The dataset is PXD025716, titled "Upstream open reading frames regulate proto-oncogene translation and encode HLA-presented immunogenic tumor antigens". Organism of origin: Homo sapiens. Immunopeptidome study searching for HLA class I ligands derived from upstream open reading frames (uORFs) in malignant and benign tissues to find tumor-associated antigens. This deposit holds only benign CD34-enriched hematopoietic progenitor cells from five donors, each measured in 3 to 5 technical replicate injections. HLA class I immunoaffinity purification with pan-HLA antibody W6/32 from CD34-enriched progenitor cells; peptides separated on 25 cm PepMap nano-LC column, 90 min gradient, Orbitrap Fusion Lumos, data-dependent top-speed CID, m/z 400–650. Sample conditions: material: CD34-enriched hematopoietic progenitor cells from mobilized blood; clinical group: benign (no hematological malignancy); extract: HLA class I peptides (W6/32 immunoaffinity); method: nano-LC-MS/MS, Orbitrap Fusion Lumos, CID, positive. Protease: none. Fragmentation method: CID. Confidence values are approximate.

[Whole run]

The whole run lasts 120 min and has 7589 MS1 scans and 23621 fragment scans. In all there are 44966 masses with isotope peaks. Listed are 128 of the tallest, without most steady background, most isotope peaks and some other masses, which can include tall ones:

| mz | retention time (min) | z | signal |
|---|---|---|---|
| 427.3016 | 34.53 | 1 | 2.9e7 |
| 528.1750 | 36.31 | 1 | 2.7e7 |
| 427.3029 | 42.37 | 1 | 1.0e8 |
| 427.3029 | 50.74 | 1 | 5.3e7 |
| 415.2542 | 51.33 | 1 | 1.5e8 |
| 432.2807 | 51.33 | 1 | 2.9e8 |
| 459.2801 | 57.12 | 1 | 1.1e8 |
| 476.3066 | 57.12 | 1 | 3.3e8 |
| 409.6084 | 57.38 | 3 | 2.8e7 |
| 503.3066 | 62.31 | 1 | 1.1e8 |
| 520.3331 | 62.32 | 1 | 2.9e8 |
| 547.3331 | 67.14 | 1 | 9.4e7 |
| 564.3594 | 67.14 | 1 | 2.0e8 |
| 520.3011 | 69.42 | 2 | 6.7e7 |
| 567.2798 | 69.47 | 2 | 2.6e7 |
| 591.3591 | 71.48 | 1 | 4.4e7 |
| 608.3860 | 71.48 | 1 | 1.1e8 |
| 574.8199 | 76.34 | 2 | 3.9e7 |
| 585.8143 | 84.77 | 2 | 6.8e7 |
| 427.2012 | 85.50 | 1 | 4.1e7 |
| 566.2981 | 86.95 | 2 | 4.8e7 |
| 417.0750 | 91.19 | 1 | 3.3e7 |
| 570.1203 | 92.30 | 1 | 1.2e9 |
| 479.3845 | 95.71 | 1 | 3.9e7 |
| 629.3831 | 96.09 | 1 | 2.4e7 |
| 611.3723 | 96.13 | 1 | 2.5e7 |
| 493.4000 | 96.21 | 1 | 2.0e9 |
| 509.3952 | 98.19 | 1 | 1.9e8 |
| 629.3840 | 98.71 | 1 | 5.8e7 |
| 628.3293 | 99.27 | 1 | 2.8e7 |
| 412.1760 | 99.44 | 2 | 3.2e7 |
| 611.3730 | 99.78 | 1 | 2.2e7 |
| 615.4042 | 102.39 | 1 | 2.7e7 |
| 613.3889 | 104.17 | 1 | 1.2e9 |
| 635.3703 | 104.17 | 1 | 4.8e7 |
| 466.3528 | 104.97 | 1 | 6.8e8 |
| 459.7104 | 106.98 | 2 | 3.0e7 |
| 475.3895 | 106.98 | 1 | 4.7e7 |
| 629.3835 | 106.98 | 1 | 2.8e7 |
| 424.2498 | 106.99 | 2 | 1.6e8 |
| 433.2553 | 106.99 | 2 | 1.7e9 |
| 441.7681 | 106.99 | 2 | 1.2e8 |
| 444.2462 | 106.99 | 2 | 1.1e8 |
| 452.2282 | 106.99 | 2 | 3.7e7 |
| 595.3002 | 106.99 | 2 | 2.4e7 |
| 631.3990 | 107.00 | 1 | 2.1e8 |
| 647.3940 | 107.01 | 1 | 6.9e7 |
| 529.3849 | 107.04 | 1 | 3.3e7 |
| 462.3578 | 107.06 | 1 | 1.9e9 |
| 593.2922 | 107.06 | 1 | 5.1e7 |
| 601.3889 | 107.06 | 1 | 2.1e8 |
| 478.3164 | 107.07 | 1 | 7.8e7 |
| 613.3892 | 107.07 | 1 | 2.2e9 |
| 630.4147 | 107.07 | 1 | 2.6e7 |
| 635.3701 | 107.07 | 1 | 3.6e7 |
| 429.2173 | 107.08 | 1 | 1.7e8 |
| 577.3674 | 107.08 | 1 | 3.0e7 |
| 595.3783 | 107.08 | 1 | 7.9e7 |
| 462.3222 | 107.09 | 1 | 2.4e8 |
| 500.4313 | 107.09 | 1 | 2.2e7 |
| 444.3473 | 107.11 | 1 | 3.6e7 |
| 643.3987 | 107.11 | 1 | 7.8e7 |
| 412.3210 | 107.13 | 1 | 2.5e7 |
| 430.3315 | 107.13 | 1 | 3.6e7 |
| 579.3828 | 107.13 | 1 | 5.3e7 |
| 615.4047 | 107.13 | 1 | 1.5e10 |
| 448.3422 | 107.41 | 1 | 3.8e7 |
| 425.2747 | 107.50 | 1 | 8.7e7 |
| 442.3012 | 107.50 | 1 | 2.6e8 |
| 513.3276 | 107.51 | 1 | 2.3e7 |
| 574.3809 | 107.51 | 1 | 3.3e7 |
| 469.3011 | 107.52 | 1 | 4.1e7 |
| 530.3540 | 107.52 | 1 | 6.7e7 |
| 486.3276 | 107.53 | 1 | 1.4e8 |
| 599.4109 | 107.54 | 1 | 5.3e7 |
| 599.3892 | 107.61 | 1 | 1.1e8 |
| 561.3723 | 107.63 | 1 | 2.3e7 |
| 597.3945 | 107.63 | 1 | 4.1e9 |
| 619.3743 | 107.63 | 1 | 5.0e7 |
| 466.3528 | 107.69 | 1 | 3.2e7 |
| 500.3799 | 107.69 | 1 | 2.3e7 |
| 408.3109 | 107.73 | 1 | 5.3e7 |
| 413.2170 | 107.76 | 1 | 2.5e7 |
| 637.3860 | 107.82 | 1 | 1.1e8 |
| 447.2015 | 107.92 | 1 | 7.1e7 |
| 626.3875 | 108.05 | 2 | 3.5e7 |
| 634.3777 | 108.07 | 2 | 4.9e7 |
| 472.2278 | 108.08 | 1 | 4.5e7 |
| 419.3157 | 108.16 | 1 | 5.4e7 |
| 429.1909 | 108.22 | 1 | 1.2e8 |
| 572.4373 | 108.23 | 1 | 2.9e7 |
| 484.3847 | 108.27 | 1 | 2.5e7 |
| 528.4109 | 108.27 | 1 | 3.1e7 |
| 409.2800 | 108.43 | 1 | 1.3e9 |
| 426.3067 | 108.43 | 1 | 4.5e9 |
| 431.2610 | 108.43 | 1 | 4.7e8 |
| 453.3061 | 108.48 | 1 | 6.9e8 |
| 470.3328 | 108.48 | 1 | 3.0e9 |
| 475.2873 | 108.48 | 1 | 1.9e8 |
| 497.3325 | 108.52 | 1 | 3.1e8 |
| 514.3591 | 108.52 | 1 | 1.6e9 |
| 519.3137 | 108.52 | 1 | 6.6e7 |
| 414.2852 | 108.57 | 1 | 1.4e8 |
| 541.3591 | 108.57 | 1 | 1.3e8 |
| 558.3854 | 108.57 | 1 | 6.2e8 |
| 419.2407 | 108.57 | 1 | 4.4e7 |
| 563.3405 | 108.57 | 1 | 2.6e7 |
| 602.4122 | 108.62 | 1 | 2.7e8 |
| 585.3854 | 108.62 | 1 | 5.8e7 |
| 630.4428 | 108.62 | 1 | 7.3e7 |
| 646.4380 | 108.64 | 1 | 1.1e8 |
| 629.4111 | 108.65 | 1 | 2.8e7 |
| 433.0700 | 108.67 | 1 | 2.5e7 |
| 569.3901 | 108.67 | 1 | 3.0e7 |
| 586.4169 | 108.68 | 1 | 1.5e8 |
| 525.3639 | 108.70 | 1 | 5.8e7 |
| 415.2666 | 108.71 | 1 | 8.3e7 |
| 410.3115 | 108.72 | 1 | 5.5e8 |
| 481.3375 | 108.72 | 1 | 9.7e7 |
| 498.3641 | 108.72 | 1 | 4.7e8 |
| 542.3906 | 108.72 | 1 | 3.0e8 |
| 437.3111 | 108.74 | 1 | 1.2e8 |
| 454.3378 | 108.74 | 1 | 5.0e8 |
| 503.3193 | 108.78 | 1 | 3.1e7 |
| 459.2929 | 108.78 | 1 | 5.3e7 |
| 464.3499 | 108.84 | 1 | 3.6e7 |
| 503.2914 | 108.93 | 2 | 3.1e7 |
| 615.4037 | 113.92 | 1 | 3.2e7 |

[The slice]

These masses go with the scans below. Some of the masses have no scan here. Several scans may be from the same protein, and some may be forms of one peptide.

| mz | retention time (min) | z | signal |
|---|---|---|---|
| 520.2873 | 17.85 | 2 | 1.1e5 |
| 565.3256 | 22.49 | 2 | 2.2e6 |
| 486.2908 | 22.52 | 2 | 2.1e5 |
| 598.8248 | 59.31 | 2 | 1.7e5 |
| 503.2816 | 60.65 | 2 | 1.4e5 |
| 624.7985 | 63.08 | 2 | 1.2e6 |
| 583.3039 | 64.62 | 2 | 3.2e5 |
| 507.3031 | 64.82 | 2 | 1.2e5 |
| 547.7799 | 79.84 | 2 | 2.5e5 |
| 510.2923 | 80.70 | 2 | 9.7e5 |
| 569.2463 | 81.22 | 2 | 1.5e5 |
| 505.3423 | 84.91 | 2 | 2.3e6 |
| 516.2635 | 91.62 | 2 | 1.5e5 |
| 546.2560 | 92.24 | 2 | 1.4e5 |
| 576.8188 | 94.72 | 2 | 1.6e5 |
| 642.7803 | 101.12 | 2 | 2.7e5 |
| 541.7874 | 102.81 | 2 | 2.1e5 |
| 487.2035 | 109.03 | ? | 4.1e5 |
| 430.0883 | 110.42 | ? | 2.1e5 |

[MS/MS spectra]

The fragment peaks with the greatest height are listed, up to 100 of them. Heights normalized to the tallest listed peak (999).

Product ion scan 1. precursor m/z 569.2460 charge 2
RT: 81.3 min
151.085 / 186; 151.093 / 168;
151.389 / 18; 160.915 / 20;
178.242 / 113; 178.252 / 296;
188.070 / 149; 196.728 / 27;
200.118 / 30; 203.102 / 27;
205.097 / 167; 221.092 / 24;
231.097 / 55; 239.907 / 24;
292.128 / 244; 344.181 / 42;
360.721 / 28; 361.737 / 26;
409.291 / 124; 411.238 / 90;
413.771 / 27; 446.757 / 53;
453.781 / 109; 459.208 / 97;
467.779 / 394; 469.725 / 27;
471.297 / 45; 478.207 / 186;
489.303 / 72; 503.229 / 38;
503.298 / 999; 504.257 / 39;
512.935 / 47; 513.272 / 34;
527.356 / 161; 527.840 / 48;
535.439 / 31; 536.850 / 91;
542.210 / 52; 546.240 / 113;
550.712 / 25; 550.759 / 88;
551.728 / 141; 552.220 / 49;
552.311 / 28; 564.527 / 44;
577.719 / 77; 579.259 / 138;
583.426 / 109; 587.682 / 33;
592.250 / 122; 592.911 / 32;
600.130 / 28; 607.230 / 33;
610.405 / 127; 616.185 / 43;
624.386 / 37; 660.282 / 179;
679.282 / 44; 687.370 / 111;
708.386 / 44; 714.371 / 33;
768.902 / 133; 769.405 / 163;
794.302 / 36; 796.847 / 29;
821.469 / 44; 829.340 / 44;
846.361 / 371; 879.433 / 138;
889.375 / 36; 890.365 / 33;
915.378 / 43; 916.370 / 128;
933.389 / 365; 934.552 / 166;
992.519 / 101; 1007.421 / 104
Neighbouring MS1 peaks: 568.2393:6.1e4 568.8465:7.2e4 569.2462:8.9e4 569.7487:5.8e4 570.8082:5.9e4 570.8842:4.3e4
Peak annotations: 205.097 = y1 +W, 292.128 = y2 +S, 478.207 = y3 +W, 592.250 = y4 +N, 679.282 = y5 +S, 794.302 = y6 +D, 231.097 = b2 +TE, 344.181 = b3 +L, 459.208 = b4 +D, 546.240 = b5 +S, 660.282 = b6 +N, 846.361 = b7 +W, 933.389 = b8 +S, 889.375 = y7-18, 890.365 = y7-17, 829.340 = b7-17, 915.378 = b8-18, 916.370 = b8-17, 203.102 = a2
Potential peptides:
* TELDSNWSW (99%)
Source protein: ADP-ribosylation factor GTPase-activating protein 3 (ARFGAP3, Q9NP61)

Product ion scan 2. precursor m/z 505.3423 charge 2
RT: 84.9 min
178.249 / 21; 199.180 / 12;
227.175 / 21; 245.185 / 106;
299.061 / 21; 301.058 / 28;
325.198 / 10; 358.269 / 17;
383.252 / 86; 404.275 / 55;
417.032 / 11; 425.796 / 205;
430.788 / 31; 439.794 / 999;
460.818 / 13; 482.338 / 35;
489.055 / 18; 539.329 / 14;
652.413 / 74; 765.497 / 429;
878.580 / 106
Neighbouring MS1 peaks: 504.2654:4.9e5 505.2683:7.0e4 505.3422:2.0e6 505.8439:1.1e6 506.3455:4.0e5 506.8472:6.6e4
Peak annotations: 245.185 = y2 +LL, 358.269 = y3 +L, 325.198 = b3 +APR, 539.329 = b5 +TL, 652.413 = b6 +L, 765.497 = b7 +L, 383.252 = b7^2, 878.580 = b8 +L, 439.794 = b8^2, 227.175 = y2-18, 460.818 = y8-18^2, 430.788 = b8-18^2
Potential peptides:
* APRTLLLLL (60%)
* RPALTLLLL (30%)
Source protein: HLA class I histocompatibility antigen, A alpha chain (HLA-A, P04439) (or a close relative), if the peptide is right

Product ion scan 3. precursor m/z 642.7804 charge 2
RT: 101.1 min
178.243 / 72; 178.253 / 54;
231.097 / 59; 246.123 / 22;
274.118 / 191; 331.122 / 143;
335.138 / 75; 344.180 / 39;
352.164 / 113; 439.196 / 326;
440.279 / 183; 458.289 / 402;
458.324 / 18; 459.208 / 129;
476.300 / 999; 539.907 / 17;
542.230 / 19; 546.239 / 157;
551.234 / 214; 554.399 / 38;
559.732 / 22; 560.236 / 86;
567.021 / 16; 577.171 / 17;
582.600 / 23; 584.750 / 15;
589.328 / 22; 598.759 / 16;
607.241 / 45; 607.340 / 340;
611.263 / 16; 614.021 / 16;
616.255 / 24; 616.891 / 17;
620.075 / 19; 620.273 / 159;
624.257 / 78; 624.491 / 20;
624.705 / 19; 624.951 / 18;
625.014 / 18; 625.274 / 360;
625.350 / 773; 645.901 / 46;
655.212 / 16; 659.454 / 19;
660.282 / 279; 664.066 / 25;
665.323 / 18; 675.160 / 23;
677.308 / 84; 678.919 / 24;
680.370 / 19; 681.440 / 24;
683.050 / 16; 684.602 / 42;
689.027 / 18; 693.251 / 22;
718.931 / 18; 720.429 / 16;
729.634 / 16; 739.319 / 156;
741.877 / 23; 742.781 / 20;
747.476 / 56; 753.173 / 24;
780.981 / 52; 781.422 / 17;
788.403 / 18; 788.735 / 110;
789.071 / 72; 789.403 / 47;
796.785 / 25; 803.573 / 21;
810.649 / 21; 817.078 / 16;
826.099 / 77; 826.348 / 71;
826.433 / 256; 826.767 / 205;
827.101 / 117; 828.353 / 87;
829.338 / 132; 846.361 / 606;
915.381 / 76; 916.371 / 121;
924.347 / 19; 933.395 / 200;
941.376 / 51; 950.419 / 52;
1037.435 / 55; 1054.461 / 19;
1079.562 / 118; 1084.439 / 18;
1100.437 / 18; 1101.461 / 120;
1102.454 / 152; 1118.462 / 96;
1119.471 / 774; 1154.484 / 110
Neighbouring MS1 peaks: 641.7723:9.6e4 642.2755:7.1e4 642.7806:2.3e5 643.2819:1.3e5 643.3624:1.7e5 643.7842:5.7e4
Relative to scan 1, this peptide measures about 147.07 Da heavier. Recurring here: scan 1's b2, b3, b4, b5, b6, b7 and b8. Shifted by that mass: scan 1's y1 to 352.164 (y2 here), y2 to 439.196 (y3 here), y3 to 625.274 (y4 here), y4 to 739.319 (y5 here), y5 to 826.348 (y6 here).
Peak annotations: 352.164 = y2 +WF, 439.196 = y3 +S, 625.274 = y4 +W, 739.319 = y5 +N, 826.348 = y6 +S, 941.376 = y7 +D, 1054.461 = y8 +L, 231.097 = b2 +TE, 344.180 = b3 +L, 459.208 = b4 +D, 546.239 = b5 +S, 660.282 = b6 +N, 846.361 = b7 +W, 933.395 = b8 +S, 1119.471 = b9 +W, 924.347 = y7-17, 1037.435 = y8-17, 828.353 = b7-18, 829.338 = b7-17, 915.381 = b8-18, 916.371 = b8-17, 1101.461 = b9-18, 1102.454 = b9-17
Potential peptides:
* TELDSNWSWF (99%)
Source protein: ADP-ribosylation factor GTPase-activating protein 3 (ARFGAP3, Q9NP61)

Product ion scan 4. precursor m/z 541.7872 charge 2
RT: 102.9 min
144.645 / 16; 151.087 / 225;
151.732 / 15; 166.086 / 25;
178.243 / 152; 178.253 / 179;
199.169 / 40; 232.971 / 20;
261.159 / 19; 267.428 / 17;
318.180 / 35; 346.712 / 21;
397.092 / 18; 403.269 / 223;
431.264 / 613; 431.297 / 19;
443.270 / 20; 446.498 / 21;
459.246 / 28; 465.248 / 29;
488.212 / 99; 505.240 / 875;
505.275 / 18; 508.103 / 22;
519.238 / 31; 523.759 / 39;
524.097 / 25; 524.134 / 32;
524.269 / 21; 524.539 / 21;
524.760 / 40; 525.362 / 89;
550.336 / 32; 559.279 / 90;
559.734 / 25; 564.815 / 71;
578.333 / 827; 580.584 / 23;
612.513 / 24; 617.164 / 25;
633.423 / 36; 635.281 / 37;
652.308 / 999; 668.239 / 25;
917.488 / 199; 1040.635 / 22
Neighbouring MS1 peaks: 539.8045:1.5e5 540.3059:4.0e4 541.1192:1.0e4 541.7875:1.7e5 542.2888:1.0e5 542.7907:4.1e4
Peak annotations: 166.086 = y1 +F, 505.240 = y4 +PNQ, 652.308 = y5 +F, 261.159 = b2 +IF, 318.180 = b3 +G, 431.264 = b4 +I, 578.333 = b5 +F, 917.488 = b8 +PNQ, 488.212 = y4-17, 635.281 = y5-17, 403.269 = a4, 550.336 = a5, 465.248 = internal FGIF
Potential peptides:
* IFGIFPNQF (99%)
Source protein: Probable phospholipid-transporting ATPase IM (ATP8B4, Q8TF62)

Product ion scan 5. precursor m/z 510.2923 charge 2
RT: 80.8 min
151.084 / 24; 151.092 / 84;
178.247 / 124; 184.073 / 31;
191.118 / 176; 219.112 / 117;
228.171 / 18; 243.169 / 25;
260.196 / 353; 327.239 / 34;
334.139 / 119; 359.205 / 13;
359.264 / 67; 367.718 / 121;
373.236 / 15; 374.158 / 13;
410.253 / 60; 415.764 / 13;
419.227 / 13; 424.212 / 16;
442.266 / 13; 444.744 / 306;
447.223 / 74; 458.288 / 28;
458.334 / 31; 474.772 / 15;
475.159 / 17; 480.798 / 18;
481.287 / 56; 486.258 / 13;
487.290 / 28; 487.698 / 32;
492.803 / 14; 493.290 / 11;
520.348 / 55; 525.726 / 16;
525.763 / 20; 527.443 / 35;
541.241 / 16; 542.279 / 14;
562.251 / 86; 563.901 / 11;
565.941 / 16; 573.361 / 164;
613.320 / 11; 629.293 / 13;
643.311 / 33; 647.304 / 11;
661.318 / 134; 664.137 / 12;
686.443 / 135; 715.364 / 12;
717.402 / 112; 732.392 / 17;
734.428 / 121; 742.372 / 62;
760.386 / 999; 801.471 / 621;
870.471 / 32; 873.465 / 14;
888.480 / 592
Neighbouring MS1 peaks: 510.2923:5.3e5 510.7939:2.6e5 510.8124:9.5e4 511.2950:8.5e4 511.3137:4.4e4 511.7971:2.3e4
Peak annotations: 260.196 = y2 +KL, 359.264 = y3 +V, 458.334 = y4 +V, 573.361 = y5 +D, 686.443 = y6 +L, 801.471 = y7 +D, 474.772 = y8^2 +F, 219.112 = b2 +AF, 334.139 = b3 +D, 447.223 = b4 +L, 562.251 = b5 +D, 661.318 = b6 +V, 760.386 = b7 +V, 888.480 = b8 +K, 444.744 = b8^2, 243.169 = y2-17, 643.311 = b6-18, 742.372 = b7-18, 870.471 = b8-18, 191.118 = a2, 419.227 = a4, 732.392 = a7, 228.171 = internal VK, 327.239 = internal VVK, 442.266 = internal DVVK
Potential peptides:
* AFDLDVVKL (99%)
Source protein: Splicing factor 3A subunit 1 (SF3A1, Q15459)

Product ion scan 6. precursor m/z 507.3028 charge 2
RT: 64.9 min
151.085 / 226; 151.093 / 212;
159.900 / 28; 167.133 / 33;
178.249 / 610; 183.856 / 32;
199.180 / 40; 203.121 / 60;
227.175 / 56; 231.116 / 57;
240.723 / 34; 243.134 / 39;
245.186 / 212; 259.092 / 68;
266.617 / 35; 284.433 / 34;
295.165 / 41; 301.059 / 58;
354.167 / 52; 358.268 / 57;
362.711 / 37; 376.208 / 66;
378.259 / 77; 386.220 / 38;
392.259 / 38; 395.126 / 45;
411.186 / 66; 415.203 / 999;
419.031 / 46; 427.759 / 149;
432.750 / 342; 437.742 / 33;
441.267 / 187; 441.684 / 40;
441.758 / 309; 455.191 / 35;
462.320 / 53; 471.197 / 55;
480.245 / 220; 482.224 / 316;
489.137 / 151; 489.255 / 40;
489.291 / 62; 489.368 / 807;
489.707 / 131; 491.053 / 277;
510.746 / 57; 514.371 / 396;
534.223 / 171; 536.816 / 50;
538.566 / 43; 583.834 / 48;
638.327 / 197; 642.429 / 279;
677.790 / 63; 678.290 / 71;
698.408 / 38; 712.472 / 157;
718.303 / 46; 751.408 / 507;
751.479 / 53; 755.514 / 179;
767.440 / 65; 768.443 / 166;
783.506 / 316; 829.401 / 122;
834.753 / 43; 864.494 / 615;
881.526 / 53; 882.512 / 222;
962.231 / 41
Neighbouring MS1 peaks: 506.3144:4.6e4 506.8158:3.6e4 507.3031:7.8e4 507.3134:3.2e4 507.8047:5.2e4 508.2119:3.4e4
Peak annotations: 245.186 = y2 +LI, 358.268 = y3 +I, 514.371 = y4 +R, 642.429 = y6 +GA, 755.514 = y7 +L, 378.259 = y7^2, 259.092 = b2 +EE, 882.512 = b8, 441.758 = b8^2, 227.175 = y2-18, 354.167 = b3-18, 411.186 = b4-18, 482.224 = b5-18, 638.327 = b6-18, 751.408 = b7-18, 376.208 = b7-18^2, 864.494 = b8-18, 432.750 = b8-18^2
Potential peptides:
* EELGARILI (99%)
Source protein: Splicing factor 3A subunit 1 (SF3A1, Q15459)

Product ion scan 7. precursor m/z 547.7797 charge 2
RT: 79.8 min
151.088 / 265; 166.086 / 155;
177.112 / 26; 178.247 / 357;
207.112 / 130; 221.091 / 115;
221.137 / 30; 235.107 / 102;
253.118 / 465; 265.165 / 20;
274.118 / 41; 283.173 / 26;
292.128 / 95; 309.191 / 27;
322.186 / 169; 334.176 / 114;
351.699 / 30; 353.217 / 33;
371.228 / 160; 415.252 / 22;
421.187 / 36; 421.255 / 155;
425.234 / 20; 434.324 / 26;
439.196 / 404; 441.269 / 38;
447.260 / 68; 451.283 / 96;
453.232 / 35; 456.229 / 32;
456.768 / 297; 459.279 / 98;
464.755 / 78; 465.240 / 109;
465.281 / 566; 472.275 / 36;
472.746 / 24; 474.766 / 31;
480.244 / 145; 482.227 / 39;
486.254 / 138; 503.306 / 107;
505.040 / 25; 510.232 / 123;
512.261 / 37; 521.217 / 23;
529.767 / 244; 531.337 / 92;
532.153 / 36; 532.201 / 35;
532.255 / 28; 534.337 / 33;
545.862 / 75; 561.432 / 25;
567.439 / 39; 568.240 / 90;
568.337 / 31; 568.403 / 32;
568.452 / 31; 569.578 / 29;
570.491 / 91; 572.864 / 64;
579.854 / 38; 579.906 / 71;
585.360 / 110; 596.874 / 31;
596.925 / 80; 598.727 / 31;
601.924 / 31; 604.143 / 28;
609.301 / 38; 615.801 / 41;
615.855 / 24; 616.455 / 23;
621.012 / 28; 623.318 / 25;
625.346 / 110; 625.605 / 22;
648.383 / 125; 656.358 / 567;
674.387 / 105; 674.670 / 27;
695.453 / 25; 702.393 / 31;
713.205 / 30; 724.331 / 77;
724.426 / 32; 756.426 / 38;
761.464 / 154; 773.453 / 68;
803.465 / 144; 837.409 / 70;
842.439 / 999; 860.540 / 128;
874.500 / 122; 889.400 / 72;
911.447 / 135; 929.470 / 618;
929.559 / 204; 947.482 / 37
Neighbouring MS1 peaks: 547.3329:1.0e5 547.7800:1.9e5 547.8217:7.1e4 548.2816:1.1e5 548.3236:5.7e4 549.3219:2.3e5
Peak annotations: 166.086 = y1 +F, 253.118 = y2 +S, 439.196 = y3 +W, 609.301 = y5 +GL, 724.331 = y6 +D, 837.409 = y7 +L, 371.228 = b3 +KEL, 486.254 = b4 +D, 656.358 = b6 +GL, 842.439 = b7 +W, 929.470 = b8 +S, 465.240 = b8^2, 235.107 = y2-18, 421.187 = y3-18, 353.217 = b3-18, 456.229 = b8-18^2
Potential peptides:
* KELDGLWSF (99%)
Source protein: Beta-glucuronidase (GUSB, P08236)
Looks chimeric with: AYVLNIVRF, 2+, precursor 547.82. Ions: 322.186 = y2, 334.176 = b3, 421.255 = y3, 447.260 = b4, 534.337 = y4, 648.383 = y5, 674.387 = b6, 761.464 = y6, 773.453 = b7, 929.559 = b8

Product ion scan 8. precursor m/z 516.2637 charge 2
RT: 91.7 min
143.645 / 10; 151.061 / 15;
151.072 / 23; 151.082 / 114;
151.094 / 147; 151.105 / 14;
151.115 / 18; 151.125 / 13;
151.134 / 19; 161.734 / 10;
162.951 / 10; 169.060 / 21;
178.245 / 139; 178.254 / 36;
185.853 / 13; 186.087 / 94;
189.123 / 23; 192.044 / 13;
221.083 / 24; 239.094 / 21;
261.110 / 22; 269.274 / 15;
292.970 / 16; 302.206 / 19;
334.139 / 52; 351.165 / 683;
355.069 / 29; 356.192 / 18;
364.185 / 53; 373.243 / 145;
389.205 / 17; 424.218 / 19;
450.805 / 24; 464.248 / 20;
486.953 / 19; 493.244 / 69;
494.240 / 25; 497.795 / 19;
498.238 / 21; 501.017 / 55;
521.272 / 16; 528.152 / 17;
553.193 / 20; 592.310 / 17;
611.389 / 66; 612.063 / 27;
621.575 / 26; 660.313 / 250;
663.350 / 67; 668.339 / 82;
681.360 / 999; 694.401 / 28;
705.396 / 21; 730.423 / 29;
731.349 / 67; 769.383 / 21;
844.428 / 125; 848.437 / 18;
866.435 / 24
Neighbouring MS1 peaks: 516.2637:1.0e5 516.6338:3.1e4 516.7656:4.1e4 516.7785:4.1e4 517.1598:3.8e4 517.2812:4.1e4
Peak annotations: 351.165 = y3 +GQF, 464.248 = y4 +L, 521.272 = y5 +G, 668.339 = y6 +F, 769.383 = y7 +T, 364.185 = b3 +VYT, 681.360 = b6 +FGL, 866.435 = b8 +GQ, 334.139 = y3-17, 493.244 = b4-18, 663.350 = b6-18, 848.437 = b8-18, 186.087 = internal GQ, 356.192 = internal GLGQ
Potential peptides:
* VYTFGLGQF (99%)
Source protein: X-linked retinitis pigmentosa GTPase regulator (RPGR, Q92834)

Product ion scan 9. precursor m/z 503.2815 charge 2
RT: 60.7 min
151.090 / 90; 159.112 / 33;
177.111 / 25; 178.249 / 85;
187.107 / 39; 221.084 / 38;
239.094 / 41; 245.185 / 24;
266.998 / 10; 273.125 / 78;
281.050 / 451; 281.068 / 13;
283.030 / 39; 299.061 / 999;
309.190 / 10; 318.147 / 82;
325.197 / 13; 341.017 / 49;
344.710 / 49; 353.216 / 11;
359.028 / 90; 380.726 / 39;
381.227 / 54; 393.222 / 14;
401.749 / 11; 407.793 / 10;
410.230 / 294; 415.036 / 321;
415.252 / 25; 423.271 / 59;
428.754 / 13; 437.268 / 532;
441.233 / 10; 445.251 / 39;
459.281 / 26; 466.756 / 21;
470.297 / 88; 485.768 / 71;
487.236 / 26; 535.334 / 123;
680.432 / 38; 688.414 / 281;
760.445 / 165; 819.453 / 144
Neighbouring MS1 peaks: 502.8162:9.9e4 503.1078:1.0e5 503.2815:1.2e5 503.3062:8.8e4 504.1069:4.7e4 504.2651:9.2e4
Peak annotations: 393.222 = y3 +AFR, 688.414 = y6 +PVV, 344.710 = y6^2, 819.453 = y7 +M, 410.230 = y7^2, 187.107 = b2 +SV, 318.147 = b3 +M, 159.112 = a2
Potential peptides:
* SVMPVVAFR (90%)
Source protein: Probable phospholipid-transporting ATPase IM (ATP8B4, Q8TF62)

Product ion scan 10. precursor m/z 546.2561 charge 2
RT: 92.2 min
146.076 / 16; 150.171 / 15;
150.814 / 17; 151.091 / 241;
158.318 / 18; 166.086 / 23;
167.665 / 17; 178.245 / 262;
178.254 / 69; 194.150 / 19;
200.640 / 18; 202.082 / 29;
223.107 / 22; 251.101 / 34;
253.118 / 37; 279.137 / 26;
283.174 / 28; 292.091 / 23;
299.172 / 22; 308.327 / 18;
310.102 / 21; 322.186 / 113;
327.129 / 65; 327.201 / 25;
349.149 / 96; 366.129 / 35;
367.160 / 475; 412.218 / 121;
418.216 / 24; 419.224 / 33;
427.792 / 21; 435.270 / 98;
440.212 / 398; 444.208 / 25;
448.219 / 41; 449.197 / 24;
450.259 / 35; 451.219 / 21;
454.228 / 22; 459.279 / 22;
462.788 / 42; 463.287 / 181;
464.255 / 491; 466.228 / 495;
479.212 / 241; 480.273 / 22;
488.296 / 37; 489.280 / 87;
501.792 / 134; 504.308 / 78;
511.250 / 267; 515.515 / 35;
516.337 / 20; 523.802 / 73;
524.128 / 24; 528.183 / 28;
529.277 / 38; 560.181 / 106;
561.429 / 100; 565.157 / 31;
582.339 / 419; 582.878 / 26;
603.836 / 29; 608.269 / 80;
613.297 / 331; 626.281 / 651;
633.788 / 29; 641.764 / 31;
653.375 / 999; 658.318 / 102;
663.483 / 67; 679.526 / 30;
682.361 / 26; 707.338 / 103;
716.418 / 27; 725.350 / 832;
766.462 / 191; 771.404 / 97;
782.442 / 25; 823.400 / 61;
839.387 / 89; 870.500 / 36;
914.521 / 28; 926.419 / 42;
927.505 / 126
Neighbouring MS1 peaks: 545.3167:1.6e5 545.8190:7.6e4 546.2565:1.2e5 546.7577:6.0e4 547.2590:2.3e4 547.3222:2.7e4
Peak annotations: 166.086 = y1 +F, 253.118 = y2 +S, 367.160 = y3 +N, 466.228 = y4 +V, 613.297 = y5 +F, 251.101 = b2 +SY, 366.129 = b3 +D, 479.212 = b4 +L, 626.281 = b5 +F, 725.350 = b6 +V, 839.387 = b7 +N, 926.419 = b8 +S, 349.149 = y3-18, 448.219 = y4-18, 449.197 = y4-17, 823.400 = y7-18, 608.269 = b5-18, 707.338 = b6-18, 223.107 = a2, 451.219 = a4
Potential peptides:
* SYDLFVNSF (99%)
Source protein: Transmembrane protein 138 (TMEM138, Q9NPI0)

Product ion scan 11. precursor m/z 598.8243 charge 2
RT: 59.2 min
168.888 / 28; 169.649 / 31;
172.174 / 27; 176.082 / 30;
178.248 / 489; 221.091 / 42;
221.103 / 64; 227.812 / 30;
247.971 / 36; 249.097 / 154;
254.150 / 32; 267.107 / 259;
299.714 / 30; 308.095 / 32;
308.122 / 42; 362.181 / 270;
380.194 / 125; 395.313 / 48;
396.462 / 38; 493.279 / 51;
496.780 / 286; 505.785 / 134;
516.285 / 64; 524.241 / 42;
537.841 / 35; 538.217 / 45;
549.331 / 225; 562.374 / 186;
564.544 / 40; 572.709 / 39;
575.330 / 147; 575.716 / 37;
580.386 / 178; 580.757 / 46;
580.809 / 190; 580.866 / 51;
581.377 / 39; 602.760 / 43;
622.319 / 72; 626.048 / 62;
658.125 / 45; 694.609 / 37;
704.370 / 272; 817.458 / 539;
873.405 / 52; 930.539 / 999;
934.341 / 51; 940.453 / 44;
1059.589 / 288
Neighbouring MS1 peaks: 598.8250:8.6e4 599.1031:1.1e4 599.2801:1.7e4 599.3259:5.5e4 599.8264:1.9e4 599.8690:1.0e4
Peak annotations: 575.330 = y4, 704.370 = y5 +E, 817.458 = y6 +I, 930.539 = y7 +I, 1059.589 = y8 +E, 267.107 = b2 +HE, 380.194 = b3 +I, 493.279 = b4 +I, 622.319 = b5 +E, 362.181 = b6^2 +T, 496.780 = b8^2 +IR, 249.097 = b2-18
Potential peptides:
* HEIIETIRW (99%)
Source protein: Histone-lysine N-methyltransferase, H3 lysine-79 specific (DOT1L, Q8TEK3)

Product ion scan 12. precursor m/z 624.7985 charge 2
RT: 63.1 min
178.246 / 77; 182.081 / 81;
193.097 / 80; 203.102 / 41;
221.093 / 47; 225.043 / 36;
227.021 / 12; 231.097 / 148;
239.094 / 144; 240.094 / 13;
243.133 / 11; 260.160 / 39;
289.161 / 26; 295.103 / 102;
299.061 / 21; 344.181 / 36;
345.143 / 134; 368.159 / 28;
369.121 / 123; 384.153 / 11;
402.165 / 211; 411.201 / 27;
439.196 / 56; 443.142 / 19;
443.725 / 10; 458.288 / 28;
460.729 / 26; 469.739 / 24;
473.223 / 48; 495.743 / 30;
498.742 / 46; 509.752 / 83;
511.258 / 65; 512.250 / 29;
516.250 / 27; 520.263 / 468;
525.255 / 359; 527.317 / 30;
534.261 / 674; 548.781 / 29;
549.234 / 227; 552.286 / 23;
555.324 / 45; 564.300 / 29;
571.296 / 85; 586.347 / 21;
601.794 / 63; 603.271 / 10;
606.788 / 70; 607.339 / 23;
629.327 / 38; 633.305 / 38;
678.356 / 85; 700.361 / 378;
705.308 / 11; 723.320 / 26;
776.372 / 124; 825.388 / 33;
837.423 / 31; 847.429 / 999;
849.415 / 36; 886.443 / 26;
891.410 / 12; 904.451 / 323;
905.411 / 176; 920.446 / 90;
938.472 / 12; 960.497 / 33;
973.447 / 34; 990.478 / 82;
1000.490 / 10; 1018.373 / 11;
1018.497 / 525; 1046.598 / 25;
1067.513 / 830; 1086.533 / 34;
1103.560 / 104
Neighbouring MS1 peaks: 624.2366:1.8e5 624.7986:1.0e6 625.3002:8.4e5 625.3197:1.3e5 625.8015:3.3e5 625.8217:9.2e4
Peak annotations: 182.081 = y1 +Y, 345.143 = y2 +Y, 402.165 = y3 +G, 549.234 = y4 +F, 776.372 = y6 +RA, 905.411 = y7 +E, 1018.497 = y8 +L, 509.752 = y8^2, 231.097 = b2 +TE, 344.181 = b3 +L, 473.223 = b4 +E, 629.327 = b5 +R, 700.361 = b6 +A, 847.429 = b7 +F, 904.451 = b8 +G, 1067.513 = b9 +Y, 534.261 = b9^2, 384.153 = y3-18, 1000.490 = y8-18, 886.443 = b8-18, 443.725 = b8-18^2, 525.255 = b9-18^2, 203.102 = a2, 193.097 = internal GY-28, 221.093 = internal GY, 243.133 = internal EL, 368.159 = internal FGY, 439.196 = internal AFGY
Potential peptides:
* TELERAFGYY (99%)
Source protein: Serine/arginine-rich splicing factor 3 (SRSF3, P84103)

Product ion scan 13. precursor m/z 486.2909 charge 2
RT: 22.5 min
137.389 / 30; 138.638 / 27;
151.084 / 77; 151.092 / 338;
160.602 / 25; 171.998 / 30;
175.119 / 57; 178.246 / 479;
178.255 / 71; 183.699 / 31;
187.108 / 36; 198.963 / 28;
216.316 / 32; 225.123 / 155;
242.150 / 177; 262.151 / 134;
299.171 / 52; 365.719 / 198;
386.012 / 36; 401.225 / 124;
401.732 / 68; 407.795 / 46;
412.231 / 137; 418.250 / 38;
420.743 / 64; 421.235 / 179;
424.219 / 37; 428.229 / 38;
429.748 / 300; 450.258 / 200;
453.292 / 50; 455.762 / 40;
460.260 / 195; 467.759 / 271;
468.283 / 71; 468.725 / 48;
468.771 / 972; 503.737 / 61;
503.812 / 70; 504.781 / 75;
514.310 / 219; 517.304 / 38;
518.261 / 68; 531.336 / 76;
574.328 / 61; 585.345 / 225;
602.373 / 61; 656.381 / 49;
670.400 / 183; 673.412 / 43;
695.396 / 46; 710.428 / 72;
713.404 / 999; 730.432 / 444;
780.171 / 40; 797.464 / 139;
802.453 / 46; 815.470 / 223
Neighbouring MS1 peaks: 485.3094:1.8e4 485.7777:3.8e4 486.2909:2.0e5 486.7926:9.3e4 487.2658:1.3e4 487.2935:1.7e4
Peak annotations: 175.119 = y1 +R, 262.151 = y2 +S, 418.250 = y3 +R, 531.336 = y4 +L, 602.373 = y5 +A, 673.412 = y6 +A, 730.432 = y7 +G, 365.719 = y7^2, 429.748 = y8^2 +Q, 242.150 = b2 +LQ, 299.171 = b3 +G, 710.428 = b7, 797.464 = b8 +S, 401.225 = y3-17, 514.310 = y4-17, 585.345 = y5-17, 656.381 = y6-17, 713.404 = y7-17, 420.743 = y8-18^2, 421.235 = y8-17^2, 225.123 = b2-17, 424.219 = b5-17
Potential peptides:
* LQGAALRSR (99%)
Source protein: Putative uncharacterized protein FAM30A (FAM30A, Q9NZY2)

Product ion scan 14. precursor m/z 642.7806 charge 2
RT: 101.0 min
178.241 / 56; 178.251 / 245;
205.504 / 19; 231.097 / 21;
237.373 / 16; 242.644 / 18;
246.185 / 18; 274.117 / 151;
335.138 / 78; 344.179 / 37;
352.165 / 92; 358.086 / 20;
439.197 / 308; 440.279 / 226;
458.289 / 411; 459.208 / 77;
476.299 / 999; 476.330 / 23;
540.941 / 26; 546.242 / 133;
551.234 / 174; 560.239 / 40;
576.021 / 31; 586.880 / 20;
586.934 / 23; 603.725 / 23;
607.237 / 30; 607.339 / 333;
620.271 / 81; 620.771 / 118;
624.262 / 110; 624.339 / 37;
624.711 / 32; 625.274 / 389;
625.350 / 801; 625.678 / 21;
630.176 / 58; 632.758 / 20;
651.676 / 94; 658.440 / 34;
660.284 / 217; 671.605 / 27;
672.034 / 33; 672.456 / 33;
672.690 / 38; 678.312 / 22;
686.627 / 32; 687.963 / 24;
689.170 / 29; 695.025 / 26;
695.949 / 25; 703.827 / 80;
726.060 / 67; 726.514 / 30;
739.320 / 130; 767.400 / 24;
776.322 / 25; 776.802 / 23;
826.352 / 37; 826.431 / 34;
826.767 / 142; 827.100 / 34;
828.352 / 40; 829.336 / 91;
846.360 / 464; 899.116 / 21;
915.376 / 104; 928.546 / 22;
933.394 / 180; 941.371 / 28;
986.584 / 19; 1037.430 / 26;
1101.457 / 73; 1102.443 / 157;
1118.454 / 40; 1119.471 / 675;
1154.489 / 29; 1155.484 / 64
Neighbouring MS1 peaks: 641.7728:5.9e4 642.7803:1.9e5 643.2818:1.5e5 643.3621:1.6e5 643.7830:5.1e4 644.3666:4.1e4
The same precursor as scan 3 and at about the same time. The peaks in common include that scan's b8, b9, y2, y3, y4, y5, y6 and y7.
Peak annotations: 352.165 = y2 +WF, 439.197 = y3 +S, 625.274 = y4 +W, 739.320 = y5 +N, 826.352 = y6 +S, 941.371 = y7 +D, 231.097 = b2 +TE, 344.179 = b3 +L, 459.208 = b4 +D, 546.242 = b5 +S, 660.284 = b6 +N, 846.360 = b7 +W, 933.394 = b8 +S, 1119.471 = b9 +W, 1037.430 = y8-17, 828.352 = b7-18, 829.336 = b7-17, 915.376 = b8-18, 1101.457 = b9-18, 1102.443 = b9-17
Potential peptides:
* TELDSNWSWF (99%)
Source protein: ADP-ribosylation factor GTPase-activating protein 3 (ARFGAP3, Q9NP61)

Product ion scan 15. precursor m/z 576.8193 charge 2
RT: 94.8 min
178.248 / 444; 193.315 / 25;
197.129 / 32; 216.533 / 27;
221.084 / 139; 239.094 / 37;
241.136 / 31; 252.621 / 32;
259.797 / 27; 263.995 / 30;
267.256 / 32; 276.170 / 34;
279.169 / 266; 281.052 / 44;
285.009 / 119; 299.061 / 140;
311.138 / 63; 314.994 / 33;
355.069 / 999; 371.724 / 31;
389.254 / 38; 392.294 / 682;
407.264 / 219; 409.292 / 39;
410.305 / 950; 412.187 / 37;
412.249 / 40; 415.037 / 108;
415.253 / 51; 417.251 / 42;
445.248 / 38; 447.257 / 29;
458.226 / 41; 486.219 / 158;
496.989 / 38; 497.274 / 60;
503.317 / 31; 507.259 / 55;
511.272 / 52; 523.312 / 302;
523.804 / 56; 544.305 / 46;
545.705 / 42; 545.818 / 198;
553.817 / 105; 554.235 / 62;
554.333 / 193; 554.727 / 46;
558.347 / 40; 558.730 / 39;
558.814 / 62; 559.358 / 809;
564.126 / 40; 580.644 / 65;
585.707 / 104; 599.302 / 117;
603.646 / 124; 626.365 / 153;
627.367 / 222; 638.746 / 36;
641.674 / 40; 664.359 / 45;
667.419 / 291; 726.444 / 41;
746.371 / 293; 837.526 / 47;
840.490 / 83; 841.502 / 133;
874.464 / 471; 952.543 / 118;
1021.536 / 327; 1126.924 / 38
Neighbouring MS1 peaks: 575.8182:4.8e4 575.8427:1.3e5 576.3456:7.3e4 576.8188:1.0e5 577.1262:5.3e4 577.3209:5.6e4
Peak annotations: 279.169 = y2 +FL, 407.264 = y3 +K, 554.333 = y4 +F, 667.419 = y5 +L, 837.526 = y7 +GL, 952.543 = y8 +D, 486.219 = b5, 599.302 = b6 +L, 746.371 = b7 +F, 874.464 = b8 +K, 1021.536 = b9 +F, 511.272 = b9^2, 389.254 = y3-18, 458.226 = a5
Potential peptides:
* AEDGLLFKFL (99%)
Source protein: High affinity cationic amino acid transporter 1 (SLC7A1, P30825)

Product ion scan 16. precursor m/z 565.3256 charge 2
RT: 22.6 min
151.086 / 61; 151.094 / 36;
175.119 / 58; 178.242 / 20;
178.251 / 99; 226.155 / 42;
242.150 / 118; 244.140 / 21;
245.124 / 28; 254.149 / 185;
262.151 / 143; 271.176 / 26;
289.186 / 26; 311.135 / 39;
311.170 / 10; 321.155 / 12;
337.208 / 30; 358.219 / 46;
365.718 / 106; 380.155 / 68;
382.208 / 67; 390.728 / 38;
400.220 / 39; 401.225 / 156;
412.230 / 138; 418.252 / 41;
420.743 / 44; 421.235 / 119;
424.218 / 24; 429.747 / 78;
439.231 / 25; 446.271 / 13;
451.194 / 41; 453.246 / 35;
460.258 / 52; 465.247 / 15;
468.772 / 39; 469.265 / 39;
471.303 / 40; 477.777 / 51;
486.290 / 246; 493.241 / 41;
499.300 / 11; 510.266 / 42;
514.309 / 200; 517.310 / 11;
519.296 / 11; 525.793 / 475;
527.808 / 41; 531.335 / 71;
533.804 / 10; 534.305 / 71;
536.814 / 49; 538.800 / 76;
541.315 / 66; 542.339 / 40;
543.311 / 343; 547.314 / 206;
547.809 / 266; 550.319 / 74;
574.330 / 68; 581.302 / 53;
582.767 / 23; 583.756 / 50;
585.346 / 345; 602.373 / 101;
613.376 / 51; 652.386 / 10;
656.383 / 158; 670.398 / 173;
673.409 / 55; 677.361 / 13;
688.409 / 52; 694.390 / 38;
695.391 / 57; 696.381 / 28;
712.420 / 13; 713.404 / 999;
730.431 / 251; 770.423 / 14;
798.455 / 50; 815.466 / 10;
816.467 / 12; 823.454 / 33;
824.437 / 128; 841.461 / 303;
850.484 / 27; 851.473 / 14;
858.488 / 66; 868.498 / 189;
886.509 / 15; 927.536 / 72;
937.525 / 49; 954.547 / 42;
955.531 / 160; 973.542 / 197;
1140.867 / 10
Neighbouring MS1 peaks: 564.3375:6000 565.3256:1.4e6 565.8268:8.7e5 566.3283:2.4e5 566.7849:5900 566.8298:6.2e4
Against scan 13, the neutral mass is about 158.07 Da heavier. The peaks in common include that scan's y2, y3, y4, y5, y6, y7, y7^2 and y8^2. Moved by the same mass: that scan's b2 to 400.220 (b4 here), b7 to 868.498 (b9 here), b8 to 955.531 (b10 here).
Peak annotations: 175.119 = y1 +R, 262.151 = y2 +S, 418.252 = y3 +R, 531.335 = y4 +L, 602.373 = y5 +A, 673.409 = y6 +A, 337.208 = y6^2, 730.431 = y7 +G, 365.718 = y7^2, 858.488 = y8 +Q, 429.747 = y8^2, 486.290 = y9^2 +L, 536.814 = y10^2 +T, 400.220 = b4, 868.498 = b9, 955.531 = b10 +S, 244.140 = y2-18, 245.124 = y2-17, 401.225 = y3-17, 514.309 = y4-17, 585.346 = y5-17, 656.383 = y6-17, 712.420 = y7-18, 713.404 = y7-17, 841.461 = y8-17, 420.743 = y8-18^2, 421.235 = y8-17^2, 954.547 = y9-17, 477.777 = y9-17^2, 527.808 = y10-18^2, 254.149 = b3-18, 382.208 = b4-18, 439.231 = b5-18, 510.266 = b6-18, 581.302 = b7-18, 694.390 = b8-18, 850.484 = b9-18, 851.473 = b9-17, 937.525 = b10-18, 469.265 = b10-18^2, 927.536 = a10, 242.150 = internal LQ
Potential peptides:
* GTLQGAALRSR (99%)
Source protein: Putative uncharacterized protein FAM30A (FAM30A, Q9NZY2)

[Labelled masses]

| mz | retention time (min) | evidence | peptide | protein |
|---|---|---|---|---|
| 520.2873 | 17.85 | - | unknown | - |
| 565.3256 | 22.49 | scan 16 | GTLQGAALRSR | FAM30A |
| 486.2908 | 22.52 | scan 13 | LQGAALRSR | FAM30A |
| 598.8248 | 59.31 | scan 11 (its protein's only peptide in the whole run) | HEIIETIRW | DOT1L (rests on one peptide) |
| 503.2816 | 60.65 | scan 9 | SVMPVVAFR | ATP8B4 |
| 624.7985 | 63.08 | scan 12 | TELERAFGYY | SRSF3 |
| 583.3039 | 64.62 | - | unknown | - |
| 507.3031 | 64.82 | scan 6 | EELGARILI | SF3A1 |
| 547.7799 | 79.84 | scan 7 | KELDGLWSF | GUSB |
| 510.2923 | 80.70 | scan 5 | AFDLDVVKL | SF3A1 |
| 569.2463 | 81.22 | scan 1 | TELDSNWSW | ARFGAP3 |
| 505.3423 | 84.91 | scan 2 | APRTLLLLL (uncertain) | HLA-A (or a close relative), if the peptide is right |
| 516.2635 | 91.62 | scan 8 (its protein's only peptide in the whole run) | VYTFGLGQF | RPGR (rests on one peptide) |
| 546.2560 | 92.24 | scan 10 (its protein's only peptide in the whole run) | SYDLFVNSF | TMEM138 (rests on one peptide) |
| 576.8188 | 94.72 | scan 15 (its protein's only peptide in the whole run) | AEDGLLFKFL | SLC7A1 (rests on one peptide) |
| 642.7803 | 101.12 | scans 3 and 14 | TELDSNWSWF | ARFGAP3 |
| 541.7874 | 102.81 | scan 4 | IFGIFPNQF | ATP8B4 |
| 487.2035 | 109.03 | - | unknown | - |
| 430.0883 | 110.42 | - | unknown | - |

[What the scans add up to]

- Scans 1, 3 and 14: 2 peptides of ADP-ribosylation factor GTPase-activating protein 3 (ARFGAP3, Q9NP61). These scans cover residues 65-74 of its 516 residues.
- Scans 4 and 9: 2 peptides of Probable phospholipid-transporting ATPase IM (ATP8B4, Q8TF62). These scans cover residues 1044-1052 and 1078-1086 of its 1192 residues.
- Scans 5 and 6: 2 peptides of Splicing factor 3A subunit 1 (SF3A1, Q15459). These scans cover residues 161-169 and 302-310 of its 793 residues.
- Scans 13 and 16: 2 peptides of Putative uncharacterized protein FAM30A (FAM30A, Q9NZY2). These scans cover residues 2-12 of its 134 residues.